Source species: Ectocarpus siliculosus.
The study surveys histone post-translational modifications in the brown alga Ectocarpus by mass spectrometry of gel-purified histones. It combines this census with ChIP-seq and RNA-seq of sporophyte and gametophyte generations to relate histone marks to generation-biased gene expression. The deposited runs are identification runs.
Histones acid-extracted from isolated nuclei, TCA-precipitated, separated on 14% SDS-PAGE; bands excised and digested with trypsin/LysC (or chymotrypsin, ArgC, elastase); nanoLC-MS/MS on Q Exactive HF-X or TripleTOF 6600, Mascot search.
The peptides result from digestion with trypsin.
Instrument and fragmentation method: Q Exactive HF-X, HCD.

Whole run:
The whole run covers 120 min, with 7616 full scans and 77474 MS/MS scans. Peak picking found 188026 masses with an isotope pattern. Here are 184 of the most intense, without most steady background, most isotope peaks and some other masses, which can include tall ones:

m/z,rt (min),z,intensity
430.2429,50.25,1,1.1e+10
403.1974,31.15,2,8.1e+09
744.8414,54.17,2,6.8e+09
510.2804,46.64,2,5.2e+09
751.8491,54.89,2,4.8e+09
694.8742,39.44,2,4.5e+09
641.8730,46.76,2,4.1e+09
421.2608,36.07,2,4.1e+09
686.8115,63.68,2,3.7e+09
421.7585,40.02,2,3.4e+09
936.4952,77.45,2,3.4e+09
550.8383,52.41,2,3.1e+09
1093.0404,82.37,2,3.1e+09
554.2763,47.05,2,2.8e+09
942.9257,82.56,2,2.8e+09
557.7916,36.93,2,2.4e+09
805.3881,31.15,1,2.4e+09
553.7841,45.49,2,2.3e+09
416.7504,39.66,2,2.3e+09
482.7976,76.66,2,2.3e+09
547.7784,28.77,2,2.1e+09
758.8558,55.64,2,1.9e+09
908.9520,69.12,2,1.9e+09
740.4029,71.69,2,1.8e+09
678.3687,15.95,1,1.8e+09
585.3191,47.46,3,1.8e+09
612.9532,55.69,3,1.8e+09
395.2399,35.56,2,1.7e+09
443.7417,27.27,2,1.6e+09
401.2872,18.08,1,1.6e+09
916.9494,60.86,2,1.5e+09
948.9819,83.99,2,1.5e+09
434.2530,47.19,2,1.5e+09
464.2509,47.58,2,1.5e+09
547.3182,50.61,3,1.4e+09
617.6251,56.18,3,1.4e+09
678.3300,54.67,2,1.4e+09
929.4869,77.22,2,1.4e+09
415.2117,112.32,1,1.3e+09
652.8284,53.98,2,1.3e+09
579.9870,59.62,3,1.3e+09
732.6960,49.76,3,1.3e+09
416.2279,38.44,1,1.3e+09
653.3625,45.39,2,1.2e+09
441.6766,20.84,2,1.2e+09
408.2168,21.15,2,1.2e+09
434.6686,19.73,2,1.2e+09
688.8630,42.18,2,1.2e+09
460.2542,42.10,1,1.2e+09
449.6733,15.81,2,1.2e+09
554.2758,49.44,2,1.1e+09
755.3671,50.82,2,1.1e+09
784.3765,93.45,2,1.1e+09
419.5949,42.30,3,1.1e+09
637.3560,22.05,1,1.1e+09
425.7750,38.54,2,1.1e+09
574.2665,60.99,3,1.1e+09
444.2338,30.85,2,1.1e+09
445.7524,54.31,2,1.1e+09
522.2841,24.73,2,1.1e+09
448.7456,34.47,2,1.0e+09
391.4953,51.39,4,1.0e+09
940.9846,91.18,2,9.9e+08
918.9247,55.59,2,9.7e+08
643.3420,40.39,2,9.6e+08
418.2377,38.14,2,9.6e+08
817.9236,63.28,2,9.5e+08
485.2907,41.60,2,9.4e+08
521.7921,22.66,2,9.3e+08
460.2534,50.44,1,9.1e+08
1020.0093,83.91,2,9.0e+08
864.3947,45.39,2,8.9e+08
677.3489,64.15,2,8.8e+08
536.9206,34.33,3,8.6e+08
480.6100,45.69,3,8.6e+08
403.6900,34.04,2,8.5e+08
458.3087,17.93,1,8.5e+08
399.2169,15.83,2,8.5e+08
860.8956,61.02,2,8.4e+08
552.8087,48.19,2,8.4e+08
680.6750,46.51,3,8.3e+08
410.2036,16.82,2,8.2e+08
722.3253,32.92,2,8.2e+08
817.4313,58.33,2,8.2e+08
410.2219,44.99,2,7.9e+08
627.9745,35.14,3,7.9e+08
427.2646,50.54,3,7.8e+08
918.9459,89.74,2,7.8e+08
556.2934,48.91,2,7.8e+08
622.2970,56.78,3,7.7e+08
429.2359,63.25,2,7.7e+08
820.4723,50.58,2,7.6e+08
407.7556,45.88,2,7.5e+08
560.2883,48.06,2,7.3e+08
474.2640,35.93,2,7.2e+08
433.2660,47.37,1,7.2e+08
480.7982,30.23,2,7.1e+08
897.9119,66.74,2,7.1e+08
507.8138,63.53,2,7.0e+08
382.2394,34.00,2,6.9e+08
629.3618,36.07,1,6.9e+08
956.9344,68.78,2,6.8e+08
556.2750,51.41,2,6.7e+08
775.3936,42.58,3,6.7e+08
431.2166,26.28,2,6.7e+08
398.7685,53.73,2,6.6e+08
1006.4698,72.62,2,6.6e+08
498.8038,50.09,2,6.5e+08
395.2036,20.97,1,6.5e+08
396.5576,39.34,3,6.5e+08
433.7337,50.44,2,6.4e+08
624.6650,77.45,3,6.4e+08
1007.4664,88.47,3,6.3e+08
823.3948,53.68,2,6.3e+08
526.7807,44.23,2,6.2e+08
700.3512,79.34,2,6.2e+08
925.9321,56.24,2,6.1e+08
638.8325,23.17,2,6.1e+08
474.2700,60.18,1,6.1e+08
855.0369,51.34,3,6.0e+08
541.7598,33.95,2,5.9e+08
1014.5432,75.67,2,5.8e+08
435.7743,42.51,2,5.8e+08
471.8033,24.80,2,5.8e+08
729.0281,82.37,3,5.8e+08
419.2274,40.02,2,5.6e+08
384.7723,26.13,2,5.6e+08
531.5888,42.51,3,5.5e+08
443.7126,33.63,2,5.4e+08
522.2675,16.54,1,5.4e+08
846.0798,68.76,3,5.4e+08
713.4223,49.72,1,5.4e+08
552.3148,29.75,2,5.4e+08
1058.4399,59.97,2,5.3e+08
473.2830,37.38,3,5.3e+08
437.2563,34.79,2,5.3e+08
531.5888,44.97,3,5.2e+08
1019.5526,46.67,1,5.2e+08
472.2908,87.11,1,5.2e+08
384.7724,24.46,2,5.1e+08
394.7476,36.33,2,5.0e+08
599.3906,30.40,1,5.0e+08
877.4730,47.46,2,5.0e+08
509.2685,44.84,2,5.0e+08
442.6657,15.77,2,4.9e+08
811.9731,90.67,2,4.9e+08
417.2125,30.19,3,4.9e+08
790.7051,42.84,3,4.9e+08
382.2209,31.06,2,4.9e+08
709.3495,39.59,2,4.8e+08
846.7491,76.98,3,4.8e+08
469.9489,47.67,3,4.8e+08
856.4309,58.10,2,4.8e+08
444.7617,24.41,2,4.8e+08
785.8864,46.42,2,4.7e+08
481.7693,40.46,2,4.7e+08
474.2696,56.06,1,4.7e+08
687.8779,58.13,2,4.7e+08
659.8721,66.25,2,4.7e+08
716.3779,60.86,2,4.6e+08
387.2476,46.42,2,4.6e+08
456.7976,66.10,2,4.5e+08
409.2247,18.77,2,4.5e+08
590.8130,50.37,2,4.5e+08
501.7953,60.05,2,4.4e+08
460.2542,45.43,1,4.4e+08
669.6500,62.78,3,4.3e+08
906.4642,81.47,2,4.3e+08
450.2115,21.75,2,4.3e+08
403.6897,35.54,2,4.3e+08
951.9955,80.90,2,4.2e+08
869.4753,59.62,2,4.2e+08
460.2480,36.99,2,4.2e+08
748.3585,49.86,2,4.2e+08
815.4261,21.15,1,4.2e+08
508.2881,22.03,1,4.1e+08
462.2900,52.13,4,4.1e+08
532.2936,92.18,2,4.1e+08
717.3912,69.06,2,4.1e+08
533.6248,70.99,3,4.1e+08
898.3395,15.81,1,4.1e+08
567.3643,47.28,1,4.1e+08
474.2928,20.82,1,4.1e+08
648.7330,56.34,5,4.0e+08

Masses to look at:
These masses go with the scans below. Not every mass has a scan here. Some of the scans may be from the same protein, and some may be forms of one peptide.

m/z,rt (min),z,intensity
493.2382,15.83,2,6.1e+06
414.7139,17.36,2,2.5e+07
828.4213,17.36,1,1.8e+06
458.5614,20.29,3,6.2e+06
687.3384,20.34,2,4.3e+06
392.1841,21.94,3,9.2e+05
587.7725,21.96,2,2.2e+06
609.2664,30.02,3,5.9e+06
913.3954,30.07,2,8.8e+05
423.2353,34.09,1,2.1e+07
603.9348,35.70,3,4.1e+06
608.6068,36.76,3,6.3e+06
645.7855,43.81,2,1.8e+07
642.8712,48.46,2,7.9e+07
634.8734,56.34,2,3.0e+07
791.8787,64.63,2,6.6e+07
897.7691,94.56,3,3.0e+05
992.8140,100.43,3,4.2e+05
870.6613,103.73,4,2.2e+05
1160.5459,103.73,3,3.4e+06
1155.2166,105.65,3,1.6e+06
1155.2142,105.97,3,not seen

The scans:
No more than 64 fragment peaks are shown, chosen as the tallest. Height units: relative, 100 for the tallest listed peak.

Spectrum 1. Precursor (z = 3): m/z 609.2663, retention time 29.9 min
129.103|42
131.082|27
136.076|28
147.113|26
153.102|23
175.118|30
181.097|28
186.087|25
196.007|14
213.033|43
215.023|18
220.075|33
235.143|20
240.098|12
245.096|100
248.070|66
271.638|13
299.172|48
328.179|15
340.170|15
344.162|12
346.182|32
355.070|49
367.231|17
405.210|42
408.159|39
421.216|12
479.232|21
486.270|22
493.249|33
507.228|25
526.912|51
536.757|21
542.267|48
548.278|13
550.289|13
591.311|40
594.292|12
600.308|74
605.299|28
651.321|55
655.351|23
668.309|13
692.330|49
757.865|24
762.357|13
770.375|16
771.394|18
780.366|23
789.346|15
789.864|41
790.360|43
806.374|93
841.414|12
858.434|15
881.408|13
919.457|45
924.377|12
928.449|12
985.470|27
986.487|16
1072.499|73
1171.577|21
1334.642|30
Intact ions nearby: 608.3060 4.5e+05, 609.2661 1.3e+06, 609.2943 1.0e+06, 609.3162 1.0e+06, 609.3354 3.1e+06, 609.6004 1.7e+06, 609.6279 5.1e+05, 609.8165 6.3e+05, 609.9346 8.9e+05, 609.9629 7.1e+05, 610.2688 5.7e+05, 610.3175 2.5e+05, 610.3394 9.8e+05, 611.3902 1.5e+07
Assigned peaks: y1 +K at 147.11 | y2²⁺ +N at 131.08 | y4 +GS at 405.21 | y5 +H at 542.27 | y5²⁺ at 271.64 | y6 +L at 655.35 | y6²⁺ at 328.18 | y7 +D at 770.38 | y8 +A at 841.41 | y8²⁺ at 421.22 | y9 +S at 928.45 | y10 +G at 985.47 | y11 +S at 1072.50 | y11²⁺ at 536.76 | y12 +V at 1171.58 | y13 +Y at 1334.64 | y15²⁺ +PM(ox) at 789.86 | y15³⁺ at 526.91 | b2 +SC(cam) at 248.07 | y1-H2O at 129.10 | y15-CH4SO²⁺ at 757.87 | a2 at 220.08 | internal-PM(ox)Y at 408.16 | internal-PM(ox)YV at 507.23 | imm. Y at 136.08 | y15²⁺+i at 790.36
Candidate: SC(cam)PM(ox)YVSGSADLHGSNK
Conf.: 99%
From: transketolase (Esi_0002_0327, D7FQF5)

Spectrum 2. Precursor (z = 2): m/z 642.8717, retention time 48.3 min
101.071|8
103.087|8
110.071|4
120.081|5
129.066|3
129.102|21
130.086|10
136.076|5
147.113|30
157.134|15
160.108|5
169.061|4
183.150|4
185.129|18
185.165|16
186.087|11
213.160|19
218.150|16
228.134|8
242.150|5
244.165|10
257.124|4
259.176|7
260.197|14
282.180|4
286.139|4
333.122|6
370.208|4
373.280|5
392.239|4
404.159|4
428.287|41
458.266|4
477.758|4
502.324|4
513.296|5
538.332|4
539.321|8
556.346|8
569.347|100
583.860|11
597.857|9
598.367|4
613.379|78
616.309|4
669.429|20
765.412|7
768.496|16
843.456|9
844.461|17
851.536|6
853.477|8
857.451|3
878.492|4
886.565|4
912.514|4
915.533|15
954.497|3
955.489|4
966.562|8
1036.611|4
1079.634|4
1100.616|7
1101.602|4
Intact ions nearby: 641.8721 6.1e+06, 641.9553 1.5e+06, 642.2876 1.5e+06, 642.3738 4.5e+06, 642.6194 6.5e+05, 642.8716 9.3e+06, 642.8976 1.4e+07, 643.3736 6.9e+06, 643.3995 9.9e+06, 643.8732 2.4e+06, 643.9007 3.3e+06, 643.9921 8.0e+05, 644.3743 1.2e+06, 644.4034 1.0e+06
Assigned peaks: y1 +K at 147.11 | y2 +A at 218.15 | y4 +PI at 428.29 | y5 +Q at 556.35 | y6 +L at 669.43 | y7 +V at 768.50 | y8 +M(ox) at 915.53 | y8²⁺ at 458.27 | y10 +GQ at 1100.62 | b2 +IA at 185.13 | b3 +G at 242.15 | b4 +Q at 370.21 | b6 +M(ox)V at 616.31 | b8 +LQ at 857.45 | b9 +P at 954.50 | y1-H2O at 129.10 | y1-NH3 at 130.09 | y5-NH3 at 539.32 | y8-CH4SO at 851.54 | y10-CH4SO at 1036.61 | a2 at 157.13 | internal-AGQ at 257.12 | internal-PIA at 282.18 | internal-GQM(ox) at 333.12 | internal-AGQM(ox) at 404.16 | imm. Q at 101.07
Candidate: IAGQM(ox)VLQPIAK
Conf.: 99%
From: transketolase (Esi_0002_0327, D7FQF5)

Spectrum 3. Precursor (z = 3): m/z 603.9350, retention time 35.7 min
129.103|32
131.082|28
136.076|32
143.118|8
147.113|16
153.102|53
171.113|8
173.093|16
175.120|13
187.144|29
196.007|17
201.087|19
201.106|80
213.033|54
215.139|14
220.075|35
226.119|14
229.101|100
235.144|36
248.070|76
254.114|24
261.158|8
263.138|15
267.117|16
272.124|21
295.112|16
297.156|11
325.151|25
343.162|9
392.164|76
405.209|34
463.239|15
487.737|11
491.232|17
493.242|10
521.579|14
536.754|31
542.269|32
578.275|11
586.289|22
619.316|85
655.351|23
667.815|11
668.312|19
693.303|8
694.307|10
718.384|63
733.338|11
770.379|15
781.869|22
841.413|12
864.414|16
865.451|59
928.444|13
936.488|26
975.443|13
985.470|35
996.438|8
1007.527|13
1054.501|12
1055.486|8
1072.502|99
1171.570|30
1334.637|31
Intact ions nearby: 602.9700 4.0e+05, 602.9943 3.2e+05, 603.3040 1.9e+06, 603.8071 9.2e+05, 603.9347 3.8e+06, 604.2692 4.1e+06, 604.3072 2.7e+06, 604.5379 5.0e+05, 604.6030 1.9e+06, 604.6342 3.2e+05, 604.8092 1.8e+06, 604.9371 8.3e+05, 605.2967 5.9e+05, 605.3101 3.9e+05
Compared with scan 1, this peptide measures about 15.99 Da lighter. Shared peaks include scan 1's y7, y8, y9, y10, y11, y11²⁺, y12 and y13. Moved by the same mass, divided by the ion's charge: scan 1's y15²⁺ to 781.87, y15³⁺ to 521.58.
Assigned peaks: y1 +K at 147.11 | y2 +N at 261.16 | y2²⁺ at 131.08 | y4 +GS at 405.21 | y5 +H at 542.27 | y6 +L at 655.35 | y7 +D at 770.38 | y8 +A at 841.41 | y9 +S at 928.44 | y10 +G at 985.47 | y10²⁺ at 493.24 | y11 +S at 1072.50 | y11²⁺ at 536.75 | y12 +V at 1171.57 | y12²⁺ at 586.29 | y13 +Y at 1334.64 | y13²⁺ at 667.82 | y14²⁺ +M at 733.34 | y15²⁺ +P at 781.87 | y15³⁺ at 521.58 | b2 +SC(cam) at 248.07 | y1-H2O at 129.10 | y11-H2O at 1054.50 | y11-NH3 at 1055.49 | a2 at 220.08 | internal-PMY at 392.16 | internal-PMYV at 491.23 | imm. Y at 136.08
Candidate: SC(cam)PMYVSGSADLHGSNK
Conf.: 99%
From: transketolase (Esi_0002_0327, D7FQF5)
Probable second peptide in the scan: EAAAFVGNTATR, 2+, precursor 604.31. Ions: y1 at 175.12 | b2 at 201.09 | b3 at 272.12 | b4 at 343.16 | y6 at 619.32 | y7 at 718.38 | y8 at 865.45 | y9 at 936.49 | y10 at 1007.53

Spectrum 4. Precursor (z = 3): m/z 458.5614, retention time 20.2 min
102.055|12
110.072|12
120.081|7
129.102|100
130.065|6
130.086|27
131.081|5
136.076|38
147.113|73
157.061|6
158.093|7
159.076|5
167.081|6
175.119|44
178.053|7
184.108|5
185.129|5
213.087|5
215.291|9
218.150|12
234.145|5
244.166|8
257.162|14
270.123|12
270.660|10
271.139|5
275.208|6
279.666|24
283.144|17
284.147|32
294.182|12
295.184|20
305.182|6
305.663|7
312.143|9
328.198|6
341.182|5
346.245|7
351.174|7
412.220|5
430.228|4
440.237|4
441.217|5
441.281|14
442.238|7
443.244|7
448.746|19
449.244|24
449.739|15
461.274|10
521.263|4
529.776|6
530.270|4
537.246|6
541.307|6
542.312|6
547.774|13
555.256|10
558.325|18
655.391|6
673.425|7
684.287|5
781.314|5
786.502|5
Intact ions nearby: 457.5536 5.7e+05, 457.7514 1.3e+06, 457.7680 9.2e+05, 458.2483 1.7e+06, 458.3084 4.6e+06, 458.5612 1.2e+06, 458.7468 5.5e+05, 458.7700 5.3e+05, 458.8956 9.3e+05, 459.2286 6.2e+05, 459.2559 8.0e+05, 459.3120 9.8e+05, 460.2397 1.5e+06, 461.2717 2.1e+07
Assigned peaks: y1 +K at 147.11 | y2 +A at 218.15 | y3 +K at 346.25 | y4 +D at 461.27 | y5 +P at 558.33 | y5²⁺ at 279.67 | y9²⁺ at 529.78 | y1-H2O at 129.10 | y1-NH3 at 130.09 | y5-H2O²⁺ at 270.66 | y9-NH3²⁺ at 521.26 | b4-H2O at 555.26 | a1 at 102.06 | internal-PDK at 341.18 | internal-PDKA at 412.22
Candidate: EWKEENPDKAK
Conf.: 99%
From: transketolase (Esi_0002_0327, D7FQF5)

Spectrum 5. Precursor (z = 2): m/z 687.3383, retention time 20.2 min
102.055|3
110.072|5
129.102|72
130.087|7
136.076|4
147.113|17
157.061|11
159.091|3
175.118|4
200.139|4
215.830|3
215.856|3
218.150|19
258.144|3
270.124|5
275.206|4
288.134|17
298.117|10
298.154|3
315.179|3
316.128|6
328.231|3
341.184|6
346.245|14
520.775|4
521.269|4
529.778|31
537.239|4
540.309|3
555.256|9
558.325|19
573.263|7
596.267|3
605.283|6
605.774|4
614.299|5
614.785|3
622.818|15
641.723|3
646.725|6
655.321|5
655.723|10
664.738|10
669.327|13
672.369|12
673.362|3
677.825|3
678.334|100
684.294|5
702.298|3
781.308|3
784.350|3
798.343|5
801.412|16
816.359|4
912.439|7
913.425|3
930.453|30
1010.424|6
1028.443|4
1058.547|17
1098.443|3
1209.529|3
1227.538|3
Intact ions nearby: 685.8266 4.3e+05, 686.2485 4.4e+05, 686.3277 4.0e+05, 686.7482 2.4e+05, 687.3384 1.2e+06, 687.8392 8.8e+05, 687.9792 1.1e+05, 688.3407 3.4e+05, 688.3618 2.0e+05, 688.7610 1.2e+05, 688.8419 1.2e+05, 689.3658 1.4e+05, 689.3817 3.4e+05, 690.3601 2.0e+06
Same neutral mass as scan 4, at another charge and at about the same time. The peaks in common include that scan's y1, y2, y3, y5 and y9²⁺.
Assigned peaks: y1 +K at 147.11 | y2 +A at 218.15 | y3 +K at 346.25 | y5 +PD at 558.33 | y6 +N at 672.37 | y7 +E at 801.41 | y8 +E at 930.45 | y9 +K at 1058.55 | y9²⁺ at 529.78 | y10²⁺ +W at 622.82 | b2 +EW at 316.13 | b4 +KE at 573.26 | b6 +EN at 816.36 | y1-H2O at 129.10 | y1-NH3 at 130.09 | y2-H2O at 200.14 | y5-H2O at 540.31 | y8-H2O at 912.44 | y8-NH3 at 913.43 | y9-H2O²⁺ at 520.78 | y9-NH3²⁺ at 521.27 | y10-NH3²⁺ at 614.30 | b2-H2O at 298.12 | b4-H2O at 555.26 | b5-H2O at 684.29 | b6-H2O at 798.34 | b8-H2O at 1010.42 | b10-H2O²⁺ at 605.28 | b10-NH3²⁺ at 605.77 | a1 at 102.06 | a2 at 288.13 | precursor-H2O²⁺ at 678.33 | internal-KE at 258.14 | internal-WK at 315.18 | internal-PDK at 341.18 | imm. W at 159.09
Candidate: EWKEENPDKAK
Conf.: 99%
From: transketolase (Esi_0002_0327, D7FQF5)

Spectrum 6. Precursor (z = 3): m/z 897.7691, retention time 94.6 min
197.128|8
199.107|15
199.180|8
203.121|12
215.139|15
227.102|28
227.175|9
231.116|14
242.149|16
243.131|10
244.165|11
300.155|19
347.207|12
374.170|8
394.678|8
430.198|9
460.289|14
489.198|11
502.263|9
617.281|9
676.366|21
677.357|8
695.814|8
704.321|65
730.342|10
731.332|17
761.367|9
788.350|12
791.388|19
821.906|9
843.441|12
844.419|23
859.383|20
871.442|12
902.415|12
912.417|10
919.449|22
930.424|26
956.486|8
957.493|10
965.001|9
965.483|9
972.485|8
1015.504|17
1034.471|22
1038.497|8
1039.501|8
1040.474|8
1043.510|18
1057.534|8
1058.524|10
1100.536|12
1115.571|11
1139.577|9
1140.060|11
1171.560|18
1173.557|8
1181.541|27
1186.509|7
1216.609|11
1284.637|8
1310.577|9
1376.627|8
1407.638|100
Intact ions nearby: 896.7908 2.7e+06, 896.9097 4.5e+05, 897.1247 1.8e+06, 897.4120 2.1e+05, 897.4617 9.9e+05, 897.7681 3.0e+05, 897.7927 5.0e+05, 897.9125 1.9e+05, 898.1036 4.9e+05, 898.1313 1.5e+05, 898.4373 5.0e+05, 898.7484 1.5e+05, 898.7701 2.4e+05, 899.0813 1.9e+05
Assigned peaks: y3 +ATR at 347.21 | y4 +I at 460.29 | y6 +TD at 676.37 | y7 +D at 791.39 | y8 +Q at 919.45 | y9 +D at 1034.47 | y10 +F at 1181.54 | y11 +E at 1310.58 | y12 +P at 1407.64 | y12²⁺ at 704.32 | b3 +GAI at 242.15 | b11 at 1100.54 | b12 +A at 1171.56 | b13 +I at 1284.64 | y8-NH3 at 902.42 | y12-NH3²⁺ at 695.81 | internal-PE-CO at 199.11 | internal-PE at 227.10 | internal-DIA at 300.16 | internal-PEF at 374.17 | internal-PEFD at 489.20
Candidate: GAIPSVDELM(ox)AAIPEFDQDTDIATR
Conf.: 90%
Next best: GAIP(ox)SVDELMAAIPEFDQDTDIATR (5%)
From: transketolase (Esi_0002_0327, D7FQF5)

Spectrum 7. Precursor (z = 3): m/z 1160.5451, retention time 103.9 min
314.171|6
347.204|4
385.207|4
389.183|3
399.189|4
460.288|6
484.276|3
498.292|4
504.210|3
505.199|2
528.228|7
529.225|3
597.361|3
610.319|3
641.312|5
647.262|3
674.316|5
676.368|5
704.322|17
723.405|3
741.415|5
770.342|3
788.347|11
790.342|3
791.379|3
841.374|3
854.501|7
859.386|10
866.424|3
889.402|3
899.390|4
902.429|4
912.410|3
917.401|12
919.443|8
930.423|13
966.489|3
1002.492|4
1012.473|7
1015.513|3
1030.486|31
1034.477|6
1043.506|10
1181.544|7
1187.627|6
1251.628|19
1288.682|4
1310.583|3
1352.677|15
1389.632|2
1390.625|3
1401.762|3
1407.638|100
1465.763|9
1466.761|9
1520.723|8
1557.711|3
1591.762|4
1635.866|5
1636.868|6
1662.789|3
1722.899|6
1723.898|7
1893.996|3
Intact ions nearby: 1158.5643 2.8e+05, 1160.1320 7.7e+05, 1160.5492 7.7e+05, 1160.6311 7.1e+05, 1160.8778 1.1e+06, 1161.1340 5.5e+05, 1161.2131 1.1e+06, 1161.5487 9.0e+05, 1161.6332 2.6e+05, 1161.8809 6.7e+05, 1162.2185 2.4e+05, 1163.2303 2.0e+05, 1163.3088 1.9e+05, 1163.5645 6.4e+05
Against scan 6, the neutral mass is about 788.33 Da heavier. Recurring here: scan 6's y6, y7, y8, y9, y10, y11, y12 and y12²⁺. Shifted by that mass: that scan's b3 to 1030.49 (b10 here).
Assigned peaks: y3 +ATR at 347.20 | y4 +I at 460.29 | y6 +TD at 676.37 | y7 +D at 791.38 | y8 +Q at 919.44 | y9 +D at 1034.48 | y10 +F at 1181.54 | y11 +E at 1310.58 | y12 +P at 1407.64 | y12²⁺ at 704.32 | y13 +I at 1520.72 | y14 +A at 1591.76 | y15 +A at 1662.79 | b3 +M(ox)LQ at 389.18 | b4 +D at 504.21 | b6 +GI at 674.32 | b9 +DGA at 917.40 | b10 +I at 1030.49 | b15 at 1557.71 | y8-NH3 at 902.43 | y12-H2O at 1389.63 | y12-NH3 at 1390.63 | b6-CH4SO at 610.32 | b9-H2O at 899.39 | b10-CH4SO at 966.49 | b10-H2O at 1012.47 | a9 at 889.40 | a10 at 1002.49 | internal-PSVD at 399.19 | internal-DELM(ox) at 505.20 | internal-PSVDE at 528.23 | internal-PSVDEL at 641.31
Candidate: M(ox)LQDGIDGAIPSVDELM(ox)AAIPEFDQDTDIATR
Conf.: 99%
From: transketolase (Esi_0002_0327, D7FQF5)

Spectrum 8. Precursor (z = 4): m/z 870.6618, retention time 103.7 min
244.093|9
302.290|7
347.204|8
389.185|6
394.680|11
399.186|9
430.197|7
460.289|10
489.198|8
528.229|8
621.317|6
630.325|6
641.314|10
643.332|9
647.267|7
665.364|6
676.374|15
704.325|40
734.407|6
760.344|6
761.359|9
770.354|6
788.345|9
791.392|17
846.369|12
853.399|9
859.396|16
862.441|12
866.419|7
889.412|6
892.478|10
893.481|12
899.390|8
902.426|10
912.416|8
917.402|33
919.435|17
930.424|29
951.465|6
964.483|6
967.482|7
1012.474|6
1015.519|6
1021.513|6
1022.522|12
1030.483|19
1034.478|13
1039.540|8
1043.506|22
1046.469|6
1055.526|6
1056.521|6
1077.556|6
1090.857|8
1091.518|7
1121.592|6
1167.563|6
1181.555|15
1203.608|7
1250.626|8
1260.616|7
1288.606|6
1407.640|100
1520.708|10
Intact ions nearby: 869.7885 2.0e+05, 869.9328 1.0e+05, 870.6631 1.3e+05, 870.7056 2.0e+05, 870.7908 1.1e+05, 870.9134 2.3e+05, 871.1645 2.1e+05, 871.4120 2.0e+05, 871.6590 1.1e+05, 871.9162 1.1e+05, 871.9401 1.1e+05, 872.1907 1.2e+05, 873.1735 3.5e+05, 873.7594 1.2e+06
The same neutral mass as scan 7, in a different charge state and at about the same time. Shared peaks include that scan's y4, y6, y7, y9, y10, y12, y12²⁺ and y13.
Assigned peaks: y3 +ATR at 347.20 | y4 +I at 460.29 | y6 +TD at 676.37 | y7 +D at 791.39 | y9 +DQ at 1034.48 | y10 +F at 1181.56 | y12 +PE at 1407.64 | y12²⁺ at 704.33 | y13 +I at 1520.71 | b3 +M(ox)LQ at 389.19 | b8 at 846.37 | b9 +A at 917.40 | b10 +I at 1030.48 | y8-NH3 at 902.43 | b9-H2O at 899.39 | b10-H2O at 1012.47 | a9 at 889.41 | internal-QD at 244.09 | internal-PSVD at 399.19 | internal-PEFD at 489.20 | internal-PSVDE at 528.23 | internal-PSVDEL at 641.31
Candidate: M(ox)LQDGIDGAIPSVDELM(ox)AAIPEFDQDTDIATR
Conf.: 90%
From: transketolase (Esi_0002_0327, D7FQF5)

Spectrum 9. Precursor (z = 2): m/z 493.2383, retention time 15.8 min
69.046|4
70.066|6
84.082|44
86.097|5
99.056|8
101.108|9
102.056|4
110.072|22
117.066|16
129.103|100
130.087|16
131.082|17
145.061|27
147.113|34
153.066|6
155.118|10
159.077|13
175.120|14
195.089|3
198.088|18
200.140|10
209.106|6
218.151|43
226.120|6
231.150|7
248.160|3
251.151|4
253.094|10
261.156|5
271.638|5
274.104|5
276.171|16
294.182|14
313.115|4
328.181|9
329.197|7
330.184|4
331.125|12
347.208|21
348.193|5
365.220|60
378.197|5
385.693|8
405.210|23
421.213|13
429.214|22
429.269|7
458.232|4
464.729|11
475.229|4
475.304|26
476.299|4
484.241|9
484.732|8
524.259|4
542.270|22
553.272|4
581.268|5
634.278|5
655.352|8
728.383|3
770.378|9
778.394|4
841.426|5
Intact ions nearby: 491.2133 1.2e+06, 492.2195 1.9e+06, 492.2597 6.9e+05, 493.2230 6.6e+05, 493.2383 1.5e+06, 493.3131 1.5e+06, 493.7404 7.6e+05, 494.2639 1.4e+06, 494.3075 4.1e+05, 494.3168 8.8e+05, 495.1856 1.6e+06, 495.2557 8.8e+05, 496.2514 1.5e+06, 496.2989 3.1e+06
Against scan 3, this peptide measures about 824.32 Da lighter. The peaks in common include scan 3's y1, y2, y4, y5, y6, y7 and y8.
Assigned peaks: y1 +K at 147.11 | y2 +N at 261.16 | y3 +S at 348.19 | y4 +G at 405.21 | y5 +H at 542.27 | y5²⁺ at 271.64 | y6 +L at 655.35 | y6²⁺ at 328.18 | y7 +D at 770.38 | y7²⁺ at 385.69 | y8 +A at 841.43 | y8²⁺ at 421.21 | y9²⁺ +S at 464.73 | b2 +GS at 145.06 | b4 +AD at 331.13 | b6 +LH at 581.27 | y1-H2O at 129.10 | y1-NH3 at 130.09 | y5-H2O at 524.26 | b3-H2O at 198.09 | b4-H2O at 313.12 | a2 at 117.07 | a6 at 553.27 | internal-SAD at 274.10 | imm. K-NH3 at 84.08 | imm. L/I at 86.10 | imm. K at 101.11 | imm. H at 110.07
Candidate: GSADLHGSNK
Conf.: 99%
From: transketolase (Esi_0002_0327, D7FQF5)

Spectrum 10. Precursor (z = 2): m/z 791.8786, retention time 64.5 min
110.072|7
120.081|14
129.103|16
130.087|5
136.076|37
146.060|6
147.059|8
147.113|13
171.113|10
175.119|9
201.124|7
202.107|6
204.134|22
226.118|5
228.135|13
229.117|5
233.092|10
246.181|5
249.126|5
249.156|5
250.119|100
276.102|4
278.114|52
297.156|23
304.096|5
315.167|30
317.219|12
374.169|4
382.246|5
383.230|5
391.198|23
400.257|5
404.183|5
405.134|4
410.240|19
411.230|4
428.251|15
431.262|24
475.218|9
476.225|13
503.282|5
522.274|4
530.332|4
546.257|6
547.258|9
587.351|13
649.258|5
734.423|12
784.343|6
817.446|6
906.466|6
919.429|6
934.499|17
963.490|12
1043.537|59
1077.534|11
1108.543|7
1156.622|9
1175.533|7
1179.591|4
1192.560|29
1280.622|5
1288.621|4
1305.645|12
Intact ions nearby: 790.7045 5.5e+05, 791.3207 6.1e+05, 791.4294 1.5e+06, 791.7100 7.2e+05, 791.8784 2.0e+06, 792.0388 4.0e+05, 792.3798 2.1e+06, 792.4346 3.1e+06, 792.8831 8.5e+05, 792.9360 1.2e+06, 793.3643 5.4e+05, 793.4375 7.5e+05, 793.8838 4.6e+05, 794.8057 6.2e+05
Assigned peaks: y1 +K at 147.11 | y2 +G at 204.13 | y3 +L at 317.22 | y4 +N at 431.26 | y5 +V at 530.33 | y6 +G at 587.35 | y7 +F at 734.42 | y9 +GD at 906.47 | y10 +G at 963.49 | y11 +N at 1077.53 | y12 +D at 1192.56 | y13 +I at 1305.65 | b2 +NY at 278.11 | b3 +I at 391.20 | y1-H2O at 129.10 | y1-NH3 at 130.09 | y12-NH3 at 1175.53 | y13-NH3 at 1288.62 | b3-NH3 at 374.17 | a2 at 250.12 | internal-LG at 171.11 | internal-ID-CO at 201.12 | internal-NL at 228.14 | internal-ID at 229.12 | imm. F at 120.08 | imm. Y at 136.08
Candidate: NYIDNGGDFGVNLGK
Conf.: 99%
From: transketolase (Esi_0002_0327, D7FQF5)

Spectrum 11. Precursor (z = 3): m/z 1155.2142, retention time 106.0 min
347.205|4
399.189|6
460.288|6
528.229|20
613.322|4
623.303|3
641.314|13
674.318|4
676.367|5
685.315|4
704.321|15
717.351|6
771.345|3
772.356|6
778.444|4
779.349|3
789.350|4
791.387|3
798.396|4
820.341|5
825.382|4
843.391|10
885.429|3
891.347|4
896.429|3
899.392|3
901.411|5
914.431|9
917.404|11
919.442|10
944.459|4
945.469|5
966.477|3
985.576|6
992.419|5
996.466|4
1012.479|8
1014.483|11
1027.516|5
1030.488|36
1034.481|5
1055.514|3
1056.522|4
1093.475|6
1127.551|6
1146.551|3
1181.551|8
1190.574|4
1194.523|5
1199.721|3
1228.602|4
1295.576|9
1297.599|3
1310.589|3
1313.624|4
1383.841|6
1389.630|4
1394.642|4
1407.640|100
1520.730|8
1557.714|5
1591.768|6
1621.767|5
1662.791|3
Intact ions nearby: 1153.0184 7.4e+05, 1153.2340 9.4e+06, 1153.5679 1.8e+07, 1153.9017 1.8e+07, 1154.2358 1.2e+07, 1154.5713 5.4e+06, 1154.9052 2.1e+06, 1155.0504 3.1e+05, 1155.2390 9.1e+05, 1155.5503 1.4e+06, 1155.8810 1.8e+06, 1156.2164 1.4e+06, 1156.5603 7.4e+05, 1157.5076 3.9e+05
Relative to scan 7, the neutral mass is about 15.99 Da lighter. The peaks in common include scan 7's y9, y10, y11, y12, y12²⁺, y13, y14 and y15.
Assigned peaks: y3 +ATR at 347.21 | y4 +I at 460.29 | y6 +TD at 676.37 | y7 +D at 791.39 | y8 +Q at 919.44 | y9 +D at 1034.48 | y10 +F at 1181.55 | y11 +E at 1310.59 | y12 +P at 1407.64 | y12²⁺ at 704.32 | y13 +I at 1520.73 | y14 +A at 1591.77 | y15 +A at 1662.79 | b6 at 674.32 | b7 +D at 789.35 | b9 +GA at 917.40 | b10 +I at 1030.49 | b11 +P at 1127.55 | b13 +SV at 1313.62 | b15 +DE at 1557.71 | y12-H2O at 1389.63 | y17-NH3²⁺ at 945.47 | b7-H2O at 771.35 | b9-H2O at 899.39 | b10-H2O at 1012.48 | internal-PSVD at 399.19 | internal-PSVDE at 528.23 | internal-PSVDEL at 641.31
Candidate: M(ox)LQDGIDGAIPSVDELMAAIPEFDQDTDIATR
Conf.: 99%
From: transketolase (Esi_0002_0327, D7FQF5)

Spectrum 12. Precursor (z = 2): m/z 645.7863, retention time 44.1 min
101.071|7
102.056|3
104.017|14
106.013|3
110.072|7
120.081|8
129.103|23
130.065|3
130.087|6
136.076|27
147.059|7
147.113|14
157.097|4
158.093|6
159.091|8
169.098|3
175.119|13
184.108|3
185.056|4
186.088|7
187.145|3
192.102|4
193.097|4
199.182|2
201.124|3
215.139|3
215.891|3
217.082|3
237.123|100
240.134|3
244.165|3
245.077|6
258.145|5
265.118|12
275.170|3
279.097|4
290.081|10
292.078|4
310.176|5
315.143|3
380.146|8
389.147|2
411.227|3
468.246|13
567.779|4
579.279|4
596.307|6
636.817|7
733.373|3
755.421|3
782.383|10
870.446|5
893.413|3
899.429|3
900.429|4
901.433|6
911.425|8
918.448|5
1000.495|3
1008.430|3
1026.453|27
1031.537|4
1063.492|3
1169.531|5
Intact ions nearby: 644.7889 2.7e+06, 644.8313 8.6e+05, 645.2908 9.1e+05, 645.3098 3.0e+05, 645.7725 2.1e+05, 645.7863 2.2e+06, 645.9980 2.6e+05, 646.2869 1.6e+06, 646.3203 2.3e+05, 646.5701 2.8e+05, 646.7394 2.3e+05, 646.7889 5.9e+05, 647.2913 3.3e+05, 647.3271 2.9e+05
Assigned peaks: y1 +K at 147.11 | y2 +Y at 310.18 | y3 +T at 411.23 | y4 +G at 468.25 | y5 +Q at 596.31 | y6 +W at 782.38 | y7 +E at 911.43 | y8 +D at 1026.45 | b2 +TY at 265.12 | b3 +D at 380.15 | y1-H2O at 129.10 | y1-NH3 at 130.09 | y5-NH3 at 579.28 | y7-H2O at 893.41 | a2 at 237.12 | internal-QG-CO at 158.09 | internal-QG at 186.09 | internal-DE-CO at 217.08 | internal-DE at 245.08 | internal-YD at 279.10 | internal-WQ at 315.14 | imm. Q at 101.07 | imm. E at 102.06 | imm. Y at 136.08 | imm. W at 159.09
Candidate: TYDEWQGTYK
Conf.: 99%
From: transketolase (Esi_0002_0327, D7FQF5)

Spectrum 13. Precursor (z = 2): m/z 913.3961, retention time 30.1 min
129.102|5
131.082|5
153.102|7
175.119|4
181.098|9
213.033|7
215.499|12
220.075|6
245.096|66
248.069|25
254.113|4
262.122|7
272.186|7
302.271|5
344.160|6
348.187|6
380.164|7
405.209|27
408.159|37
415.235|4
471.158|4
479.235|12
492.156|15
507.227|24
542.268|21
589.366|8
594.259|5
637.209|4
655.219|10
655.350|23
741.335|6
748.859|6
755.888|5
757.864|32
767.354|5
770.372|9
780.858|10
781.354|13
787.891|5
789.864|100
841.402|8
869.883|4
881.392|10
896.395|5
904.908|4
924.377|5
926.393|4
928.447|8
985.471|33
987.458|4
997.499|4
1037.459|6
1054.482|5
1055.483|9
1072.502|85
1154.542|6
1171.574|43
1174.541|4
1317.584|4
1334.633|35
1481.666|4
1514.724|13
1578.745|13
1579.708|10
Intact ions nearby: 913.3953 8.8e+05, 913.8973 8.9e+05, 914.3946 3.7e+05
The same neutral mass as scan 1, in a different charge state and at about the same time. Shared peaks include that scan's y7, y8, y9, y10, y11, y12, y13 and y15²⁺.
Assigned peaks: y3 +SNK at 348.19 | y4 +G at 405.21 | y5 +H at 542.27 | y6 +L at 655.35 | y7 +D at 770.37 | y8 +A at 841.40 | y9 +S at 928.45 | y10 +G at 985.47 | y11 +S at 1072.50 | y12 +V at 1171.57 | y13 +Y at 1334.63 | y14 +M(ox) at 1481.67 | y14²⁺ at 741.34 | y15 +P at 1578.75 | y15²⁺ at 789.86 | y16²⁺ +C(cam) at 869.88 | b2 +SC(cam) at 248.07 | b4 +PM(ox) at 492.16 | b5 +Y at 655.22 | y1-H2O at 129.10 | y11-H2O at 1054.48 | y11-NH3 at 1055.48 | y12-NH3 at 1154.54 | y15-CH4SO at 1514.72 | y15-CH4SO²⁺ at 757.86 | y15-H2O²⁺ at 780.86 | y15-NH3²⁺ at 781.35 | b5-H2O at 637.21 | a2 at 220.08 | precursor-CH4SO²⁺ at 881.39 | internal-PM(ox) at 245.10 | internal-PM(ox)Y at 408.16 | internal-PM(ox)YV at 507.23 | internal-PM(ox)YVS at 594.26
Candidate: SC(cam)PM(ox)YVSGSADLHGSNK
Conf.: 99%
From: transketolase (Esi_0002_0327, D7FQF5)

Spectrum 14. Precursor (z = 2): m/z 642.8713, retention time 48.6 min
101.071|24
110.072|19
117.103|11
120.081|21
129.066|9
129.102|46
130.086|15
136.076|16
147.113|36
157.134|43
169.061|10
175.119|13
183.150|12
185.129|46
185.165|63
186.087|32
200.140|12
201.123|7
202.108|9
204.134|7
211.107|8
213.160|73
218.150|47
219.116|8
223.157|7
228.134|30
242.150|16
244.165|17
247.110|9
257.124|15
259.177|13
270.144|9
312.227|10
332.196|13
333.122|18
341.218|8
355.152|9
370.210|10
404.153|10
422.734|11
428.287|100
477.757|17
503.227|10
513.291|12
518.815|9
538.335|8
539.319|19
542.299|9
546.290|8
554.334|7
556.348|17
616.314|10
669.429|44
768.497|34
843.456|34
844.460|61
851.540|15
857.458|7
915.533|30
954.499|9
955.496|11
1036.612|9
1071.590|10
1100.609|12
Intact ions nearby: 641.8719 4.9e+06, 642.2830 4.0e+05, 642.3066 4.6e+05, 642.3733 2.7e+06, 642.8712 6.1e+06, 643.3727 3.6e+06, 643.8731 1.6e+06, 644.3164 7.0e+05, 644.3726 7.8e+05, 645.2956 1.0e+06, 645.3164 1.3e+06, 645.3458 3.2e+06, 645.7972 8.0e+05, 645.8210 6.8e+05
Same precursor as scan 2 and at about the same time. Recurring here: that scan's y1, y2, y4, y5, y6, y7, y8 and y10.
Assigned peaks: y1 +K at 147.11 | y2 +A at 218.15 | y4 +PI at 428.29 | y5 +Q at 556.35 | y6 +L at 669.43 | y7 +V at 768.50 | y8 +M(ox) at 915.53 | y10 +GQ at 1100.61 | b2 +IA at 185.13 | b3 +G at 242.15 | b4 +Q at 370.21 | b6 +M(ox)V at 616.31 | b8 +LQ at 857.46 | b9 +P at 954.50 | y1-H2O at 129.10 | y1-NH3 at 130.09 | y2-H2O at 200.14 | y2-NH3 at 201.12 | y5-NH3 at 539.32 | y8-CH4SO at 851.54 | y10-CH4SO at 1036.61 | y10-NH3²⁺ at 542.30 | a2 at 157.13 | internal-AGQ at 257.12 | internal-GQM(ox) at 333.12 | internal-VLQ at 341.22 | imm. Q at 101.07 | b9+i at 955.50
Candidate: IAGQM(ox)VLQPIAK
Conf.: 99%
From: transketolase (Esi_0002_0327, D7FQF5)
Probable second peptide in the scan: VIVQPTVDVQGK, 2+, precursor 641.87. Ions: y2 at 204.13 | b2 at 213.16 | b3 at 312.23 | y3 at 332.20 | y5 at 546.29 | y8 at 843.46

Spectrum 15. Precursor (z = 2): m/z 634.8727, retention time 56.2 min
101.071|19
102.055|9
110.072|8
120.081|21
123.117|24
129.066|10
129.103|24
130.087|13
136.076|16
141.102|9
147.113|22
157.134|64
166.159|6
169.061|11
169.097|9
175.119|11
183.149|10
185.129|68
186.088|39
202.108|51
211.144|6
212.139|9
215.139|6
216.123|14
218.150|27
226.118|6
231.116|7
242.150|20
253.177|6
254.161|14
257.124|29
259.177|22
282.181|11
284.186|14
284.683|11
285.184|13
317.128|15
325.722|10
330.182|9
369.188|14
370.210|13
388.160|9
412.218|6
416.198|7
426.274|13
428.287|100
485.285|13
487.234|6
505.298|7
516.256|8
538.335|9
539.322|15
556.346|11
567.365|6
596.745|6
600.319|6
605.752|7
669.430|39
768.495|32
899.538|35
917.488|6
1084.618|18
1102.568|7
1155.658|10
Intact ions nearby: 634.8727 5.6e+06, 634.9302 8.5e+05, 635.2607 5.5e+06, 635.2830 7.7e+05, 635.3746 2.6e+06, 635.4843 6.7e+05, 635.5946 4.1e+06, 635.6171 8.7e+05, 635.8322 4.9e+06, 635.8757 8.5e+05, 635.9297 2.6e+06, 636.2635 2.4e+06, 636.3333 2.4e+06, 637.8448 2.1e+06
Against scan 14, the neutral mass is about 16.00 Da lighter. Shared peaks include scan 14's b3, b4, y1, y2, y4, y5, y6 and y7. Moved by the same mass: scan 14's b6 to 600.32, y8 to 899.54, y10 to 1084.62.
Assigned peaks: y1 +K at 147.11 | y2 +A at 218.15 | y4 +PI at 428.29 | y5 +Q at 556.35 | y6 +L at 669.43 | y7 +V at 768.50 | y8 +M at 899.54 | y10 +GQ at 1084.62 | y11 +A at 1155.66 | b2 +IA at 185.13 | b3 +G at 242.15 | b4 +Q at 370.21 | b6 +MV at 600.32 | y1-H2O at 129.10 | y1-NH3 at 130.09 | y5-NH3 at 539.32 | a2 at 157.13 | internal-AG at 129.07 | internal-PI-CO at 183.15 | internal-GQ at 186.09 | internal-PI at 211.14 | internal-QP at 226.12 | internal-MV at 231.12 | internal-AGQ at 257.12 | internal-PIA at 282.18 | internal-GQM at 317.13 | internal-GQMV at 416.20 | imm. Q at 101.07
Candidate: IAGQMVLQPIAK
Conf.: 99%
From: transketolase (Esi_0002_0327, D7FQF5)

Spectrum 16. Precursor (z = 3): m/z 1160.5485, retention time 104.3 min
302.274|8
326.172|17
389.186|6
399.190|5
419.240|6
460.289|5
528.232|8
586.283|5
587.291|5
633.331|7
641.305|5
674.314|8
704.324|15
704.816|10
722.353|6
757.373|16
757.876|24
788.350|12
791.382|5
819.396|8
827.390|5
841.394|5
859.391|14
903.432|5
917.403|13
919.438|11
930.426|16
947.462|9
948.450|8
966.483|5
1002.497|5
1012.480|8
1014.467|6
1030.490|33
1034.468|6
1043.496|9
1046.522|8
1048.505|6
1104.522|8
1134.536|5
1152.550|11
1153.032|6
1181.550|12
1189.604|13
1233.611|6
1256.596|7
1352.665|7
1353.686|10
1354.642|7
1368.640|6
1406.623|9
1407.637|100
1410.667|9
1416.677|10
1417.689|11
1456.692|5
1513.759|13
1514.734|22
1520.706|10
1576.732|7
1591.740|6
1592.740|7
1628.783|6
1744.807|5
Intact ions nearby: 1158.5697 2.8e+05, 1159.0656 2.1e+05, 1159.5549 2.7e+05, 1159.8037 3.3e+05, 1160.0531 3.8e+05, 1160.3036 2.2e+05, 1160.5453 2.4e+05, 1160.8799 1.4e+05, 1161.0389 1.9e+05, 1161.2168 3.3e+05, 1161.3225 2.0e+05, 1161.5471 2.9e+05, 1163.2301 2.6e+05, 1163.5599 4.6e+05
The same neutral mass as scan 8, at another charge. The peaks in common include that scan's b10, y4, y7, y9, y10, y12, y12²⁺ and y13.
Assigned peaks: y4 at 460.29 | y7 +DTD at 791.38 | y8 +Q at 919.44 | y9 +D at 1034.47 | y10 +F at 1181.55 | y12 +PE at 1407.64 | y12²⁺ at 704.32 | y13 +I at 1520.71 | y14 +A at 1591.74 | b3 +M(ox)LQ at 389.19 | b6 +DGI at 674.31 | b9 +DGA at 917.40 | b10 +I at 1030.49 | b10-CH4SO at 966.48 | b10-H2O at 1012.48 | b14-H2O at 1410.67 | a10 at 1002.50 | internal-PSVD at 399.19 | internal-PSVDE at 528.23 | y14+i at 1592.74
Candidate: M(ox)LQDGIDGAIPSVDELM(ox)AAIPEFDQDTDIATR
Conf.: 90%
From: transketolase (Esi_0002_0327, D7FQF5)

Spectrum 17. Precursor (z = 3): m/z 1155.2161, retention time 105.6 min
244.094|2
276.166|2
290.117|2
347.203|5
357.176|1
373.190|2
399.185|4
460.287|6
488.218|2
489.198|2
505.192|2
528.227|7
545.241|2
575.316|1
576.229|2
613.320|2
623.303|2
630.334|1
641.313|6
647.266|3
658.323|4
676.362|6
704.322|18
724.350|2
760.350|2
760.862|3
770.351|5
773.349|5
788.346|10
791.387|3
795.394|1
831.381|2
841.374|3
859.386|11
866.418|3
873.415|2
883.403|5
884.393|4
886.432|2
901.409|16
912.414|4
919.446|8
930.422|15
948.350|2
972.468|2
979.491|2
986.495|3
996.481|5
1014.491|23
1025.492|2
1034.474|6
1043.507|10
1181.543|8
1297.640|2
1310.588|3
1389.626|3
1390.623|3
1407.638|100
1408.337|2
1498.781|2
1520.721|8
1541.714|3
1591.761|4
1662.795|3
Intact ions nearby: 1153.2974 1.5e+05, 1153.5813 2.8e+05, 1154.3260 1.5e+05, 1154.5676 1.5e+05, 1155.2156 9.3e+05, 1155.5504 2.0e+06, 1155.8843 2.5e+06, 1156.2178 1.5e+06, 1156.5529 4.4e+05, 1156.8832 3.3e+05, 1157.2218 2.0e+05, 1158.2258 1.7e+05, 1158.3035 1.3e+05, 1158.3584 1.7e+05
Same precursor as scan 11 and at about the same time. A modification may sit on another residue here, which would move the fragments between the two sites. Recurring here: scan 11's y9, y10, y11, y12, y12²⁺, y13, y14 and y15.
Assigned peaks: y2 +TR at 276.17 | y3 +A at 347.20 | y4 +I at 460.29 | y5 +D at 575.32 | y6 +T at 676.36 | y7 +D at 791.39 | y8 +Q at 919.45 | y9 +D at 1034.47 | y10 +F at 1181.54 | y11 +E at 1310.59 | y12 +P at 1407.64 | y12²⁺ at 704.32 | y13 +I at 1520.72 | y13²⁺ at 760.86 | y14 +A at 1591.76 | y15 +A at 1662.80 | b3 +MLQ at 373.19 | b4 +D at 488.22 | b5 +G at 545.24 | b6 +I at 658.32 | b7 +D at 773.35 | b9 +GA at 901.41 | b10 +I at 1014.49 | b13 +PSV at 1297.64 | b15 +DE at 1541.71 | y12-H2O at 1389.63 | y12-NH3 at 1390.62 | b9-H2O at 883.40 | b10-H2O at 996.48 | a9 at 873.42 | a10 at 986.50 | internal-QD at 244.09 | internal-M(ox)AA at 290.12 | internal-LQD at 357.18 | internal-PSVD at 399.19 | internal-PEFD at 489.20 | internal-DELM(ox) at 505.19 | internal-PSVDE at 528.23 | internal-PSVDEL at 641.31
Candidate: MLQDGIDGAIPSVDELM(ox)AAIPEFDQDTDIATR
Conf.: 99%
From: transketolase (Esi_0002_0327, D7FQF5)

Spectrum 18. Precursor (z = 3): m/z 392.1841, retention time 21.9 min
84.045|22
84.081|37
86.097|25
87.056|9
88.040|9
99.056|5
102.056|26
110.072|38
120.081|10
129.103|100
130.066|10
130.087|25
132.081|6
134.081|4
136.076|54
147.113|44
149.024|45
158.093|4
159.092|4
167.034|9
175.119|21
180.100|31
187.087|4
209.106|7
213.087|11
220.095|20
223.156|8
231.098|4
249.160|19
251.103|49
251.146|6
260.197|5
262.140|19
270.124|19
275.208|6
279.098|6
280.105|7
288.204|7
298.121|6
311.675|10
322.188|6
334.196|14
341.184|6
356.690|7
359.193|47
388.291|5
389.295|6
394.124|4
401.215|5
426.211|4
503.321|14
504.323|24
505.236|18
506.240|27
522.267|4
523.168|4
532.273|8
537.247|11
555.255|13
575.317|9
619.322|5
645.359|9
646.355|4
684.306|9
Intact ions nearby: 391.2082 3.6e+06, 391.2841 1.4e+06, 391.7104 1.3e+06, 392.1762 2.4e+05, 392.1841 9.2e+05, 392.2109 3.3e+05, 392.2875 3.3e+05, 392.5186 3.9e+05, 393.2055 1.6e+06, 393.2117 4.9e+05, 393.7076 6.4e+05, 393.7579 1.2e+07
Relative to scan 4, this peptide measures about 199.13 Da lighter. Recurring here: that scan's y1. Shifted by that mass, divided by the ion's charge: scan 4's y4 to 262.14 (y2 here), y5 to 359.19 (y3 here), y5²⁺ to 180.10 (y3²⁺ here).
Assigned peaks: y1 +K at 147.11 | y2 +D at 262.14 | y3 +P at 359.19 | y3²⁺ at 180.10 | y1-H2O at 129.10 | y1-NH3 at 130.09 | y3-H2O at 341.18 | b2-H2O at 298.12 | b3-H2O at 426.21 | b4-H2O at 555.26 | b5-H2O at 684.31 | a1 at 102.06 | imm. E-H2O at 84.05 | imm. K-NH3 at 84.08 | imm. N at 87.06 | imm. D at 88.04 | imm. W at 159.09
Candidate: EWKEENPDK
Conf.: 90%
From: transketolase (Esi_0002_0327, D7FQF5)

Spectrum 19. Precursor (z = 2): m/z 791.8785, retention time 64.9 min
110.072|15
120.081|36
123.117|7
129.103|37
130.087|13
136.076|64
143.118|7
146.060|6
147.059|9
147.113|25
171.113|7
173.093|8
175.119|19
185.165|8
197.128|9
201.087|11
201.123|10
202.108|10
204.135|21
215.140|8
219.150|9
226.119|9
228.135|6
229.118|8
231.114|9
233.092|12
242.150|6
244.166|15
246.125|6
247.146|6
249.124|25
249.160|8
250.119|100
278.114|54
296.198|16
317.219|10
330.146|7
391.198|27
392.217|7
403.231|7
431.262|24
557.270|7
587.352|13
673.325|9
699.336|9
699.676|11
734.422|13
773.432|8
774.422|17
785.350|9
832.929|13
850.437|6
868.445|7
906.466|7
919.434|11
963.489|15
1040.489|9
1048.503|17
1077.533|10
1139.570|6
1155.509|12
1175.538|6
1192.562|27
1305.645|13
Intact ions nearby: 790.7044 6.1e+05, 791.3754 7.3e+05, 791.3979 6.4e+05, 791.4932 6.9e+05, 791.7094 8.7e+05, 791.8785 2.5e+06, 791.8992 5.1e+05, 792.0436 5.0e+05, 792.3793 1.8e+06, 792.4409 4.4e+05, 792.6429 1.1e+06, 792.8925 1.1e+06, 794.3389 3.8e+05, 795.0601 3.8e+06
The same precursor as scan 10 and at about the same time. Shared peaks include scan 10's y4, y6, y7, y9, y10, y11, y12 and y13.
Assigned peaks: y1 +K at 147.11 | y2 +G at 204.14 | y3 +L at 317.22 | y4 +N at 431.26 | y6 +GV at 587.35 | y7 +F at 734.42 | y9 +GD at 906.47 | y10 +G at 963.49 | y11 +N at 1077.53 | y12 +D at 1192.56 | y13 +I at 1305.65 | b2 +NY at 278.11 | b3 +I at 391.20 | y1-H2O at 129.10 | y1-NH3 at 130.09 | y12-NH3 at 1175.54 | a2 at 250.12 | internal-LG-CO at 143.12 | internal-LG at 171.11 | internal-ID-CO at 201.12 | internal-NL at 228.14 | internal-ID at 229.12 | imm. F at 120.08 | imm. Y at 136.08
Candidate: NYIDNGGDFGVNLGK
Conf.: 99%
From: transketolase (Esi_0002_0327, D7FQF5)

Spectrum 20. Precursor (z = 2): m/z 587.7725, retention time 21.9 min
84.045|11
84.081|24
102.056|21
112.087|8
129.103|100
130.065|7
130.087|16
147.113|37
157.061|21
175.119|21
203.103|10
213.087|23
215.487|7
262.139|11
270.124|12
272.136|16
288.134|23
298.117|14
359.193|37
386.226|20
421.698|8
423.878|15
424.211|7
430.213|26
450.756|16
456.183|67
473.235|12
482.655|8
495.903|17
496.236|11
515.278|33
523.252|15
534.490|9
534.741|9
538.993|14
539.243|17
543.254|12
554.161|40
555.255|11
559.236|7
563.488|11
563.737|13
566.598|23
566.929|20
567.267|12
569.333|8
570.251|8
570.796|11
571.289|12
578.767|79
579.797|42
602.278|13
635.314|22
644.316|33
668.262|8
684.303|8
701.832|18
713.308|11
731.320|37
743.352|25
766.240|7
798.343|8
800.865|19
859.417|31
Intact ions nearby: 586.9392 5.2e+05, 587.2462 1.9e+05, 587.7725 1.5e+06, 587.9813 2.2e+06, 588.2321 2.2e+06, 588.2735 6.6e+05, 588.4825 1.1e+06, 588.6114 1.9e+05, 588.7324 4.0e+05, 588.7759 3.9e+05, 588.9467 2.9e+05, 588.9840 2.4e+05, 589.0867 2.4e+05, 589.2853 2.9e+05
Same neutral mass as scan 18, at another charge and at about the same time. Recurring here: scan 18's y1, y2 and y3.
Assigned peaks: y1 +K at 147.11 | y2 +D at 262.14 | y3 +P at 359.19 | y4 +N at 473.24 | y5 +E at 602.28 | y6 +E at 731.32 | y7 +K at 859.42 | y7²⁺ at 430.21 | y8²⁺ +W at 523.25 | y1-H2O at 129.10 | y1-NH3 at 130.09 | y6-H2O at 713.31 | y7-NH3²⁺ at 421.70 | b2-H2O at 298.12 | b4-H2O at 555.26 | b5-H2O at 684.30 | b6-H2O at 798.34 | a1 at 102.06 | a2 at 288.13 | precursor-H2O²⁺ at 578.77 | imm. E-H2O at 84.05 | imm. K-NH3 at 84.08
Candidate: EWKEENPDK
Conf.: 99%
From: transketolase (Esi_0002_0327, D7FQF5)

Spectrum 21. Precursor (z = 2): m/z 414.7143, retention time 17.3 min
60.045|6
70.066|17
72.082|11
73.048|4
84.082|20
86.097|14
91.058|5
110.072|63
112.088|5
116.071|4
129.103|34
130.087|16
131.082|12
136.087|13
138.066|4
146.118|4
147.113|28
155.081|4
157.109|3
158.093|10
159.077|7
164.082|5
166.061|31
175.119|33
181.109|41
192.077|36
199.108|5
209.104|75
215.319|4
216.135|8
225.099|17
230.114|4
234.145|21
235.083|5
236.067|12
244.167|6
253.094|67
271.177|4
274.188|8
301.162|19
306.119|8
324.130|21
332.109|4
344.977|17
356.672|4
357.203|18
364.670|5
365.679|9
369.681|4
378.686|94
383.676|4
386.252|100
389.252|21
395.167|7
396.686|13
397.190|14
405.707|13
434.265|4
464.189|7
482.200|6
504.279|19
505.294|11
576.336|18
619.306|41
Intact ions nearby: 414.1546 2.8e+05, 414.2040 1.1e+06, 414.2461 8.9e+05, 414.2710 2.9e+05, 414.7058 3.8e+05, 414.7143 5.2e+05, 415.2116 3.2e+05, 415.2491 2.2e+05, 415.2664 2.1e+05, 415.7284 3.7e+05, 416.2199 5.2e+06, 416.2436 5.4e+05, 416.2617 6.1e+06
Assigned peaks: y1 +K at 147.11 | y2 +S at 234.15 | y4 +SL at 434.27 | y5 +A at 505.29 | y6 +A at 576.34 | y7²⁺ +H at 357.20 | b2 +DH at 253.09 | b3 +A at 324.13 | b4 +A at 395.17 | b5 +S at 482.20 | y1-H2O at 129.10 | y1-NH3 at 130.09 | y2-H2O at 216.14 | b2-H2O at 235.08 | b3-H2O at 306.12 | b5-H2O at 464.19 | a2 at 225.10 | precursor-H2O²⁺ at 405.71 | internal-AAS at 230.11 | imm. S at 60.05 | imm. K-NH3 at 84.08 | imm. L/I at 86.10 | imm. H at 110.07
Candidate: DHAASLSK
Conf.: 99%
From: transketolase (Esi_0002_0327, D7FQF5)

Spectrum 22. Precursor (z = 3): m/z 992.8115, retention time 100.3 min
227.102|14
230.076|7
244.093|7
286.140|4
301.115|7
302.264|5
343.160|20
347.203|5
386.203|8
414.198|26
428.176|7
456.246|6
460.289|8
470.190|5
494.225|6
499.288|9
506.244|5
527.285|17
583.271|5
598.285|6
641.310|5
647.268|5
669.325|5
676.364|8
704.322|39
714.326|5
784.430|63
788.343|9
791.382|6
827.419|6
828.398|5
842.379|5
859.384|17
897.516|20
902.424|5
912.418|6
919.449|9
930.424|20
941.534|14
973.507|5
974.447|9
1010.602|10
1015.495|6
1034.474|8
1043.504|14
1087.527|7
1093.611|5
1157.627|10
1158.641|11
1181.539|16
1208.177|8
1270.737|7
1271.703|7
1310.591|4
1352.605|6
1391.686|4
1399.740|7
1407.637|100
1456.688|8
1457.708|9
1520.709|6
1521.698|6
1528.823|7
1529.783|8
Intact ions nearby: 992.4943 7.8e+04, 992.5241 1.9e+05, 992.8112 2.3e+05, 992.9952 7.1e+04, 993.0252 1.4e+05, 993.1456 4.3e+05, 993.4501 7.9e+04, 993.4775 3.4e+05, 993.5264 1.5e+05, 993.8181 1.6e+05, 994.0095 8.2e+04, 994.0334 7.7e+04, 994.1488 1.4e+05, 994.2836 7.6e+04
Compared with scan 6, the neutral mass is about 285.13 Da heavier. Recurring here: that scan's y6, y7, y8, y9, y10, y11, y12 and y12²⁺. Moved by the same mass: that scan's b3 to 527.29 (b6 here), b12 to 1456.69 (b15 here).
Assigned peaks: y3 +ATR at 347.20 | y4 +I at 460.29 | y6 +TD at 676.36 | y7 +D at 791.38 | y8 +Q at 919.45 | y9 +D at 1034.47 | y10 +F at 1181.54 | y11 +E at 1310.59 | y12 +P at 1407.64 | y12²⁺ at 704.32 | y13 +I at 1520.71 | b3 +GID at 286.14 | b4 +G at 343.16 | b5 +A at 414.20 | b6 +I at 527.29 | b15 at 1456.69 | y8-NH3 at 902.42 | a5 at 386.20 | a6 at 499.29 | internal-PE at 227.10 | internal-DQ at 244.09 | internal-PSVDEL at 641.31
Candidate: GIDGAIPSVDELM(ox)AAIPEFDQDTDIATR
Conf.: 95%
Next best: GIDGAIP(ox)SVDELMAAIPEFDQDTDIATR (5%)
From: transketolase (Esi_0002_0327, D7FQF5)

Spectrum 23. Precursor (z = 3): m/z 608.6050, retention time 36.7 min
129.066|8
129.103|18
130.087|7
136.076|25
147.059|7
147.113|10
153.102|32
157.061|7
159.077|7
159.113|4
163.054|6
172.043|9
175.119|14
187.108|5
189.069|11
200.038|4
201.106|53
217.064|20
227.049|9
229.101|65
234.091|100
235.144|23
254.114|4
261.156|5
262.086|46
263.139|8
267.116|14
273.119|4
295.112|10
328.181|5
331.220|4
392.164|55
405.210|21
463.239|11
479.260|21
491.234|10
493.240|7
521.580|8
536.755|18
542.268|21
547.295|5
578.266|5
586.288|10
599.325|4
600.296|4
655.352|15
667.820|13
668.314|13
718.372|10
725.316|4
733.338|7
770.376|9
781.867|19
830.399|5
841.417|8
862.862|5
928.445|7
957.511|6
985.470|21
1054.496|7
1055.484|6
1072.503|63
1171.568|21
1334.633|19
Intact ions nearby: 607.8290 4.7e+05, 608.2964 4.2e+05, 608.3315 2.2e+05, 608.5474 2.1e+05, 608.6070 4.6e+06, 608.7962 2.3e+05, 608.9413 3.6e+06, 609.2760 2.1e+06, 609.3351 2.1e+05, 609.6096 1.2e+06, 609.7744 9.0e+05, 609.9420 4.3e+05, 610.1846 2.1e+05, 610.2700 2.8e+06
Compared with scan 3, this peptide measures about 14.01 Da heavier. Recurring here: scan 3's y11²⁺, y12, y12²⁺, y13, y13²⁺, y14²⁺, y15²⁺ and y15³⁺. Shifted by that mass: scan 3's b2 to 262.09.
Assigned peaks: y1 +K at 147.11 | y2 +N at 261.16 | y4 +GS at 405.21 | y5 +H at 542.27 | y6 +L at 655.35 | y6²⁺ at 328.18 | y7 +D at 770.38 | y8 +A at 841.42 | y9 +S at 928.45 | y10 +G at 985.47 | y10²⁺ at 493.24 | y11 +S at 1072.50 | y11²⁺ at 536.76 | y12 +V at 1171.57 | y12²⁺ at 586.29 | y13 +Y at 1334.63 | y13²⁺ at 667.82 | y14²⁺ +M at 733.34 | y15²⁺ +P at 781.87 | y15³⁺ at 521.58 | b2 +SC(pam) at 262.09 | y1-H2O at 129.10 | y1-NH3 at 130.09 | y11-H2O at 1054.50 | y11-NH3 at 1055.48 | a2 at 234.09 | internal-SA at 159.08 | internal-VS-CO at 159.11 | internal-VS at 187.11 | internal-PM-CO at 201.11 | internal-PM at 229.10 | internal-YV-CO at 235.14 | internal-YV at 263.14 | internal-MY-CO at 267.12 | internal-MY at 295.11 | internal-PMY at 392.16 | internal-PMYV at 491.23 | internal-PMYVS at 578.27 | imm. Y at 136.08
Candidate: SC(pam)PMYVSGSADLHGSNK
Conf.: 70%
Next best: anything else (30%)
From: transketolase (Esi_0002_0327, D7FQF5), if the peptide is right

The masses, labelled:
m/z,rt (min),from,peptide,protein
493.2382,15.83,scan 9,GSADLHGSNK,transketolase (D7FQF5)
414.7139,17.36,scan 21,DHAASLSK,transketolase (D7FQF5)
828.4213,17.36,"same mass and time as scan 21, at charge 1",DHAASLSK,transketolase (D7FQF5)
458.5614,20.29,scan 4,EWKEENPDKAK,transketolase (D7FQF5)
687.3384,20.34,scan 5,EWKEENPDKAK,transketolase (D7FQF5)
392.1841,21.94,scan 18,EWKEENPDK,transketolase (D7FQF5)
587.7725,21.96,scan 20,EWKEENPDK,transketolase (D7FQF5)
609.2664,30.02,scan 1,SC(cam)PM(ox)YVSGSADLHGSNK,transketolase (D7FQF5)
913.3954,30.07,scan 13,SC(cam)PM(ox)YVSGSADLHGSNK,transketolase (D7FQF5)
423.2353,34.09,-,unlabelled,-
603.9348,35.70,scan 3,SC(cam)PMYVSGSADLHGSNK,transketolase (D7FQF5)
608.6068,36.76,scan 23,SC(pam)PMYVSGSADLHGSNK (uncertain),"transketolase (D7FQF5), if the peptide is right"
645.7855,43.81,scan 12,TYDEWQGTYK,transketolase (D7FQF5)
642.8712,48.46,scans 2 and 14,IAGQM(ox)VLQPIAK,transketolase (D7FQF5)
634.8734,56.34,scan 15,IAGQMVLQPIAK,transketolase (D7FQF5)
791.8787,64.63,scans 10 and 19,NYIDNGGDFGVNLGK,transketolase (D7FQF5)
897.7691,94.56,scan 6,GAIPSVDELM(ox)AAIPEFDQDTDIATR (site uncertain),transketolase (D7FQF5)
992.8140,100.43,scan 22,GIDGAIPSVDELM(ox)AAIPEFDQDTDIATR (site uncertain),transketolase (D7FQF5)
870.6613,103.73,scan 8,M(ox)LQDGIDGAIPSVDELM(ox)AAIPEFDQDTDIATR,transketolase (D7FQF5)
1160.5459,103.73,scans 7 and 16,M(ox)LQDGIDGAIPSVDELM(ox)AAIPEFDQDTDIATR,transketolase (D7FQF5)
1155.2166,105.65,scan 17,MLQDGIDGAIPSVDELM(ox)AAIPEFDQDTDIATR,transketolase (D7FQF5)
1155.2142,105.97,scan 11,M(ox)LQDGIDGAIPSVDELMAAIPEFDQDTDIATR,transketolase (D7FQF5)

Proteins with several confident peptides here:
- Scans 1, 2, 3, 4, 5, 6, 7, 8, 9, 10, 11, 12, 13, 14, 15, 16, 17, 18, 19, 20, 21 and 22: 11 peptides of transketolase (Esi_0002_0327, D7FQF5). These scans cover residues 361-465 of its 729 residues. Scan 23 may belong here too.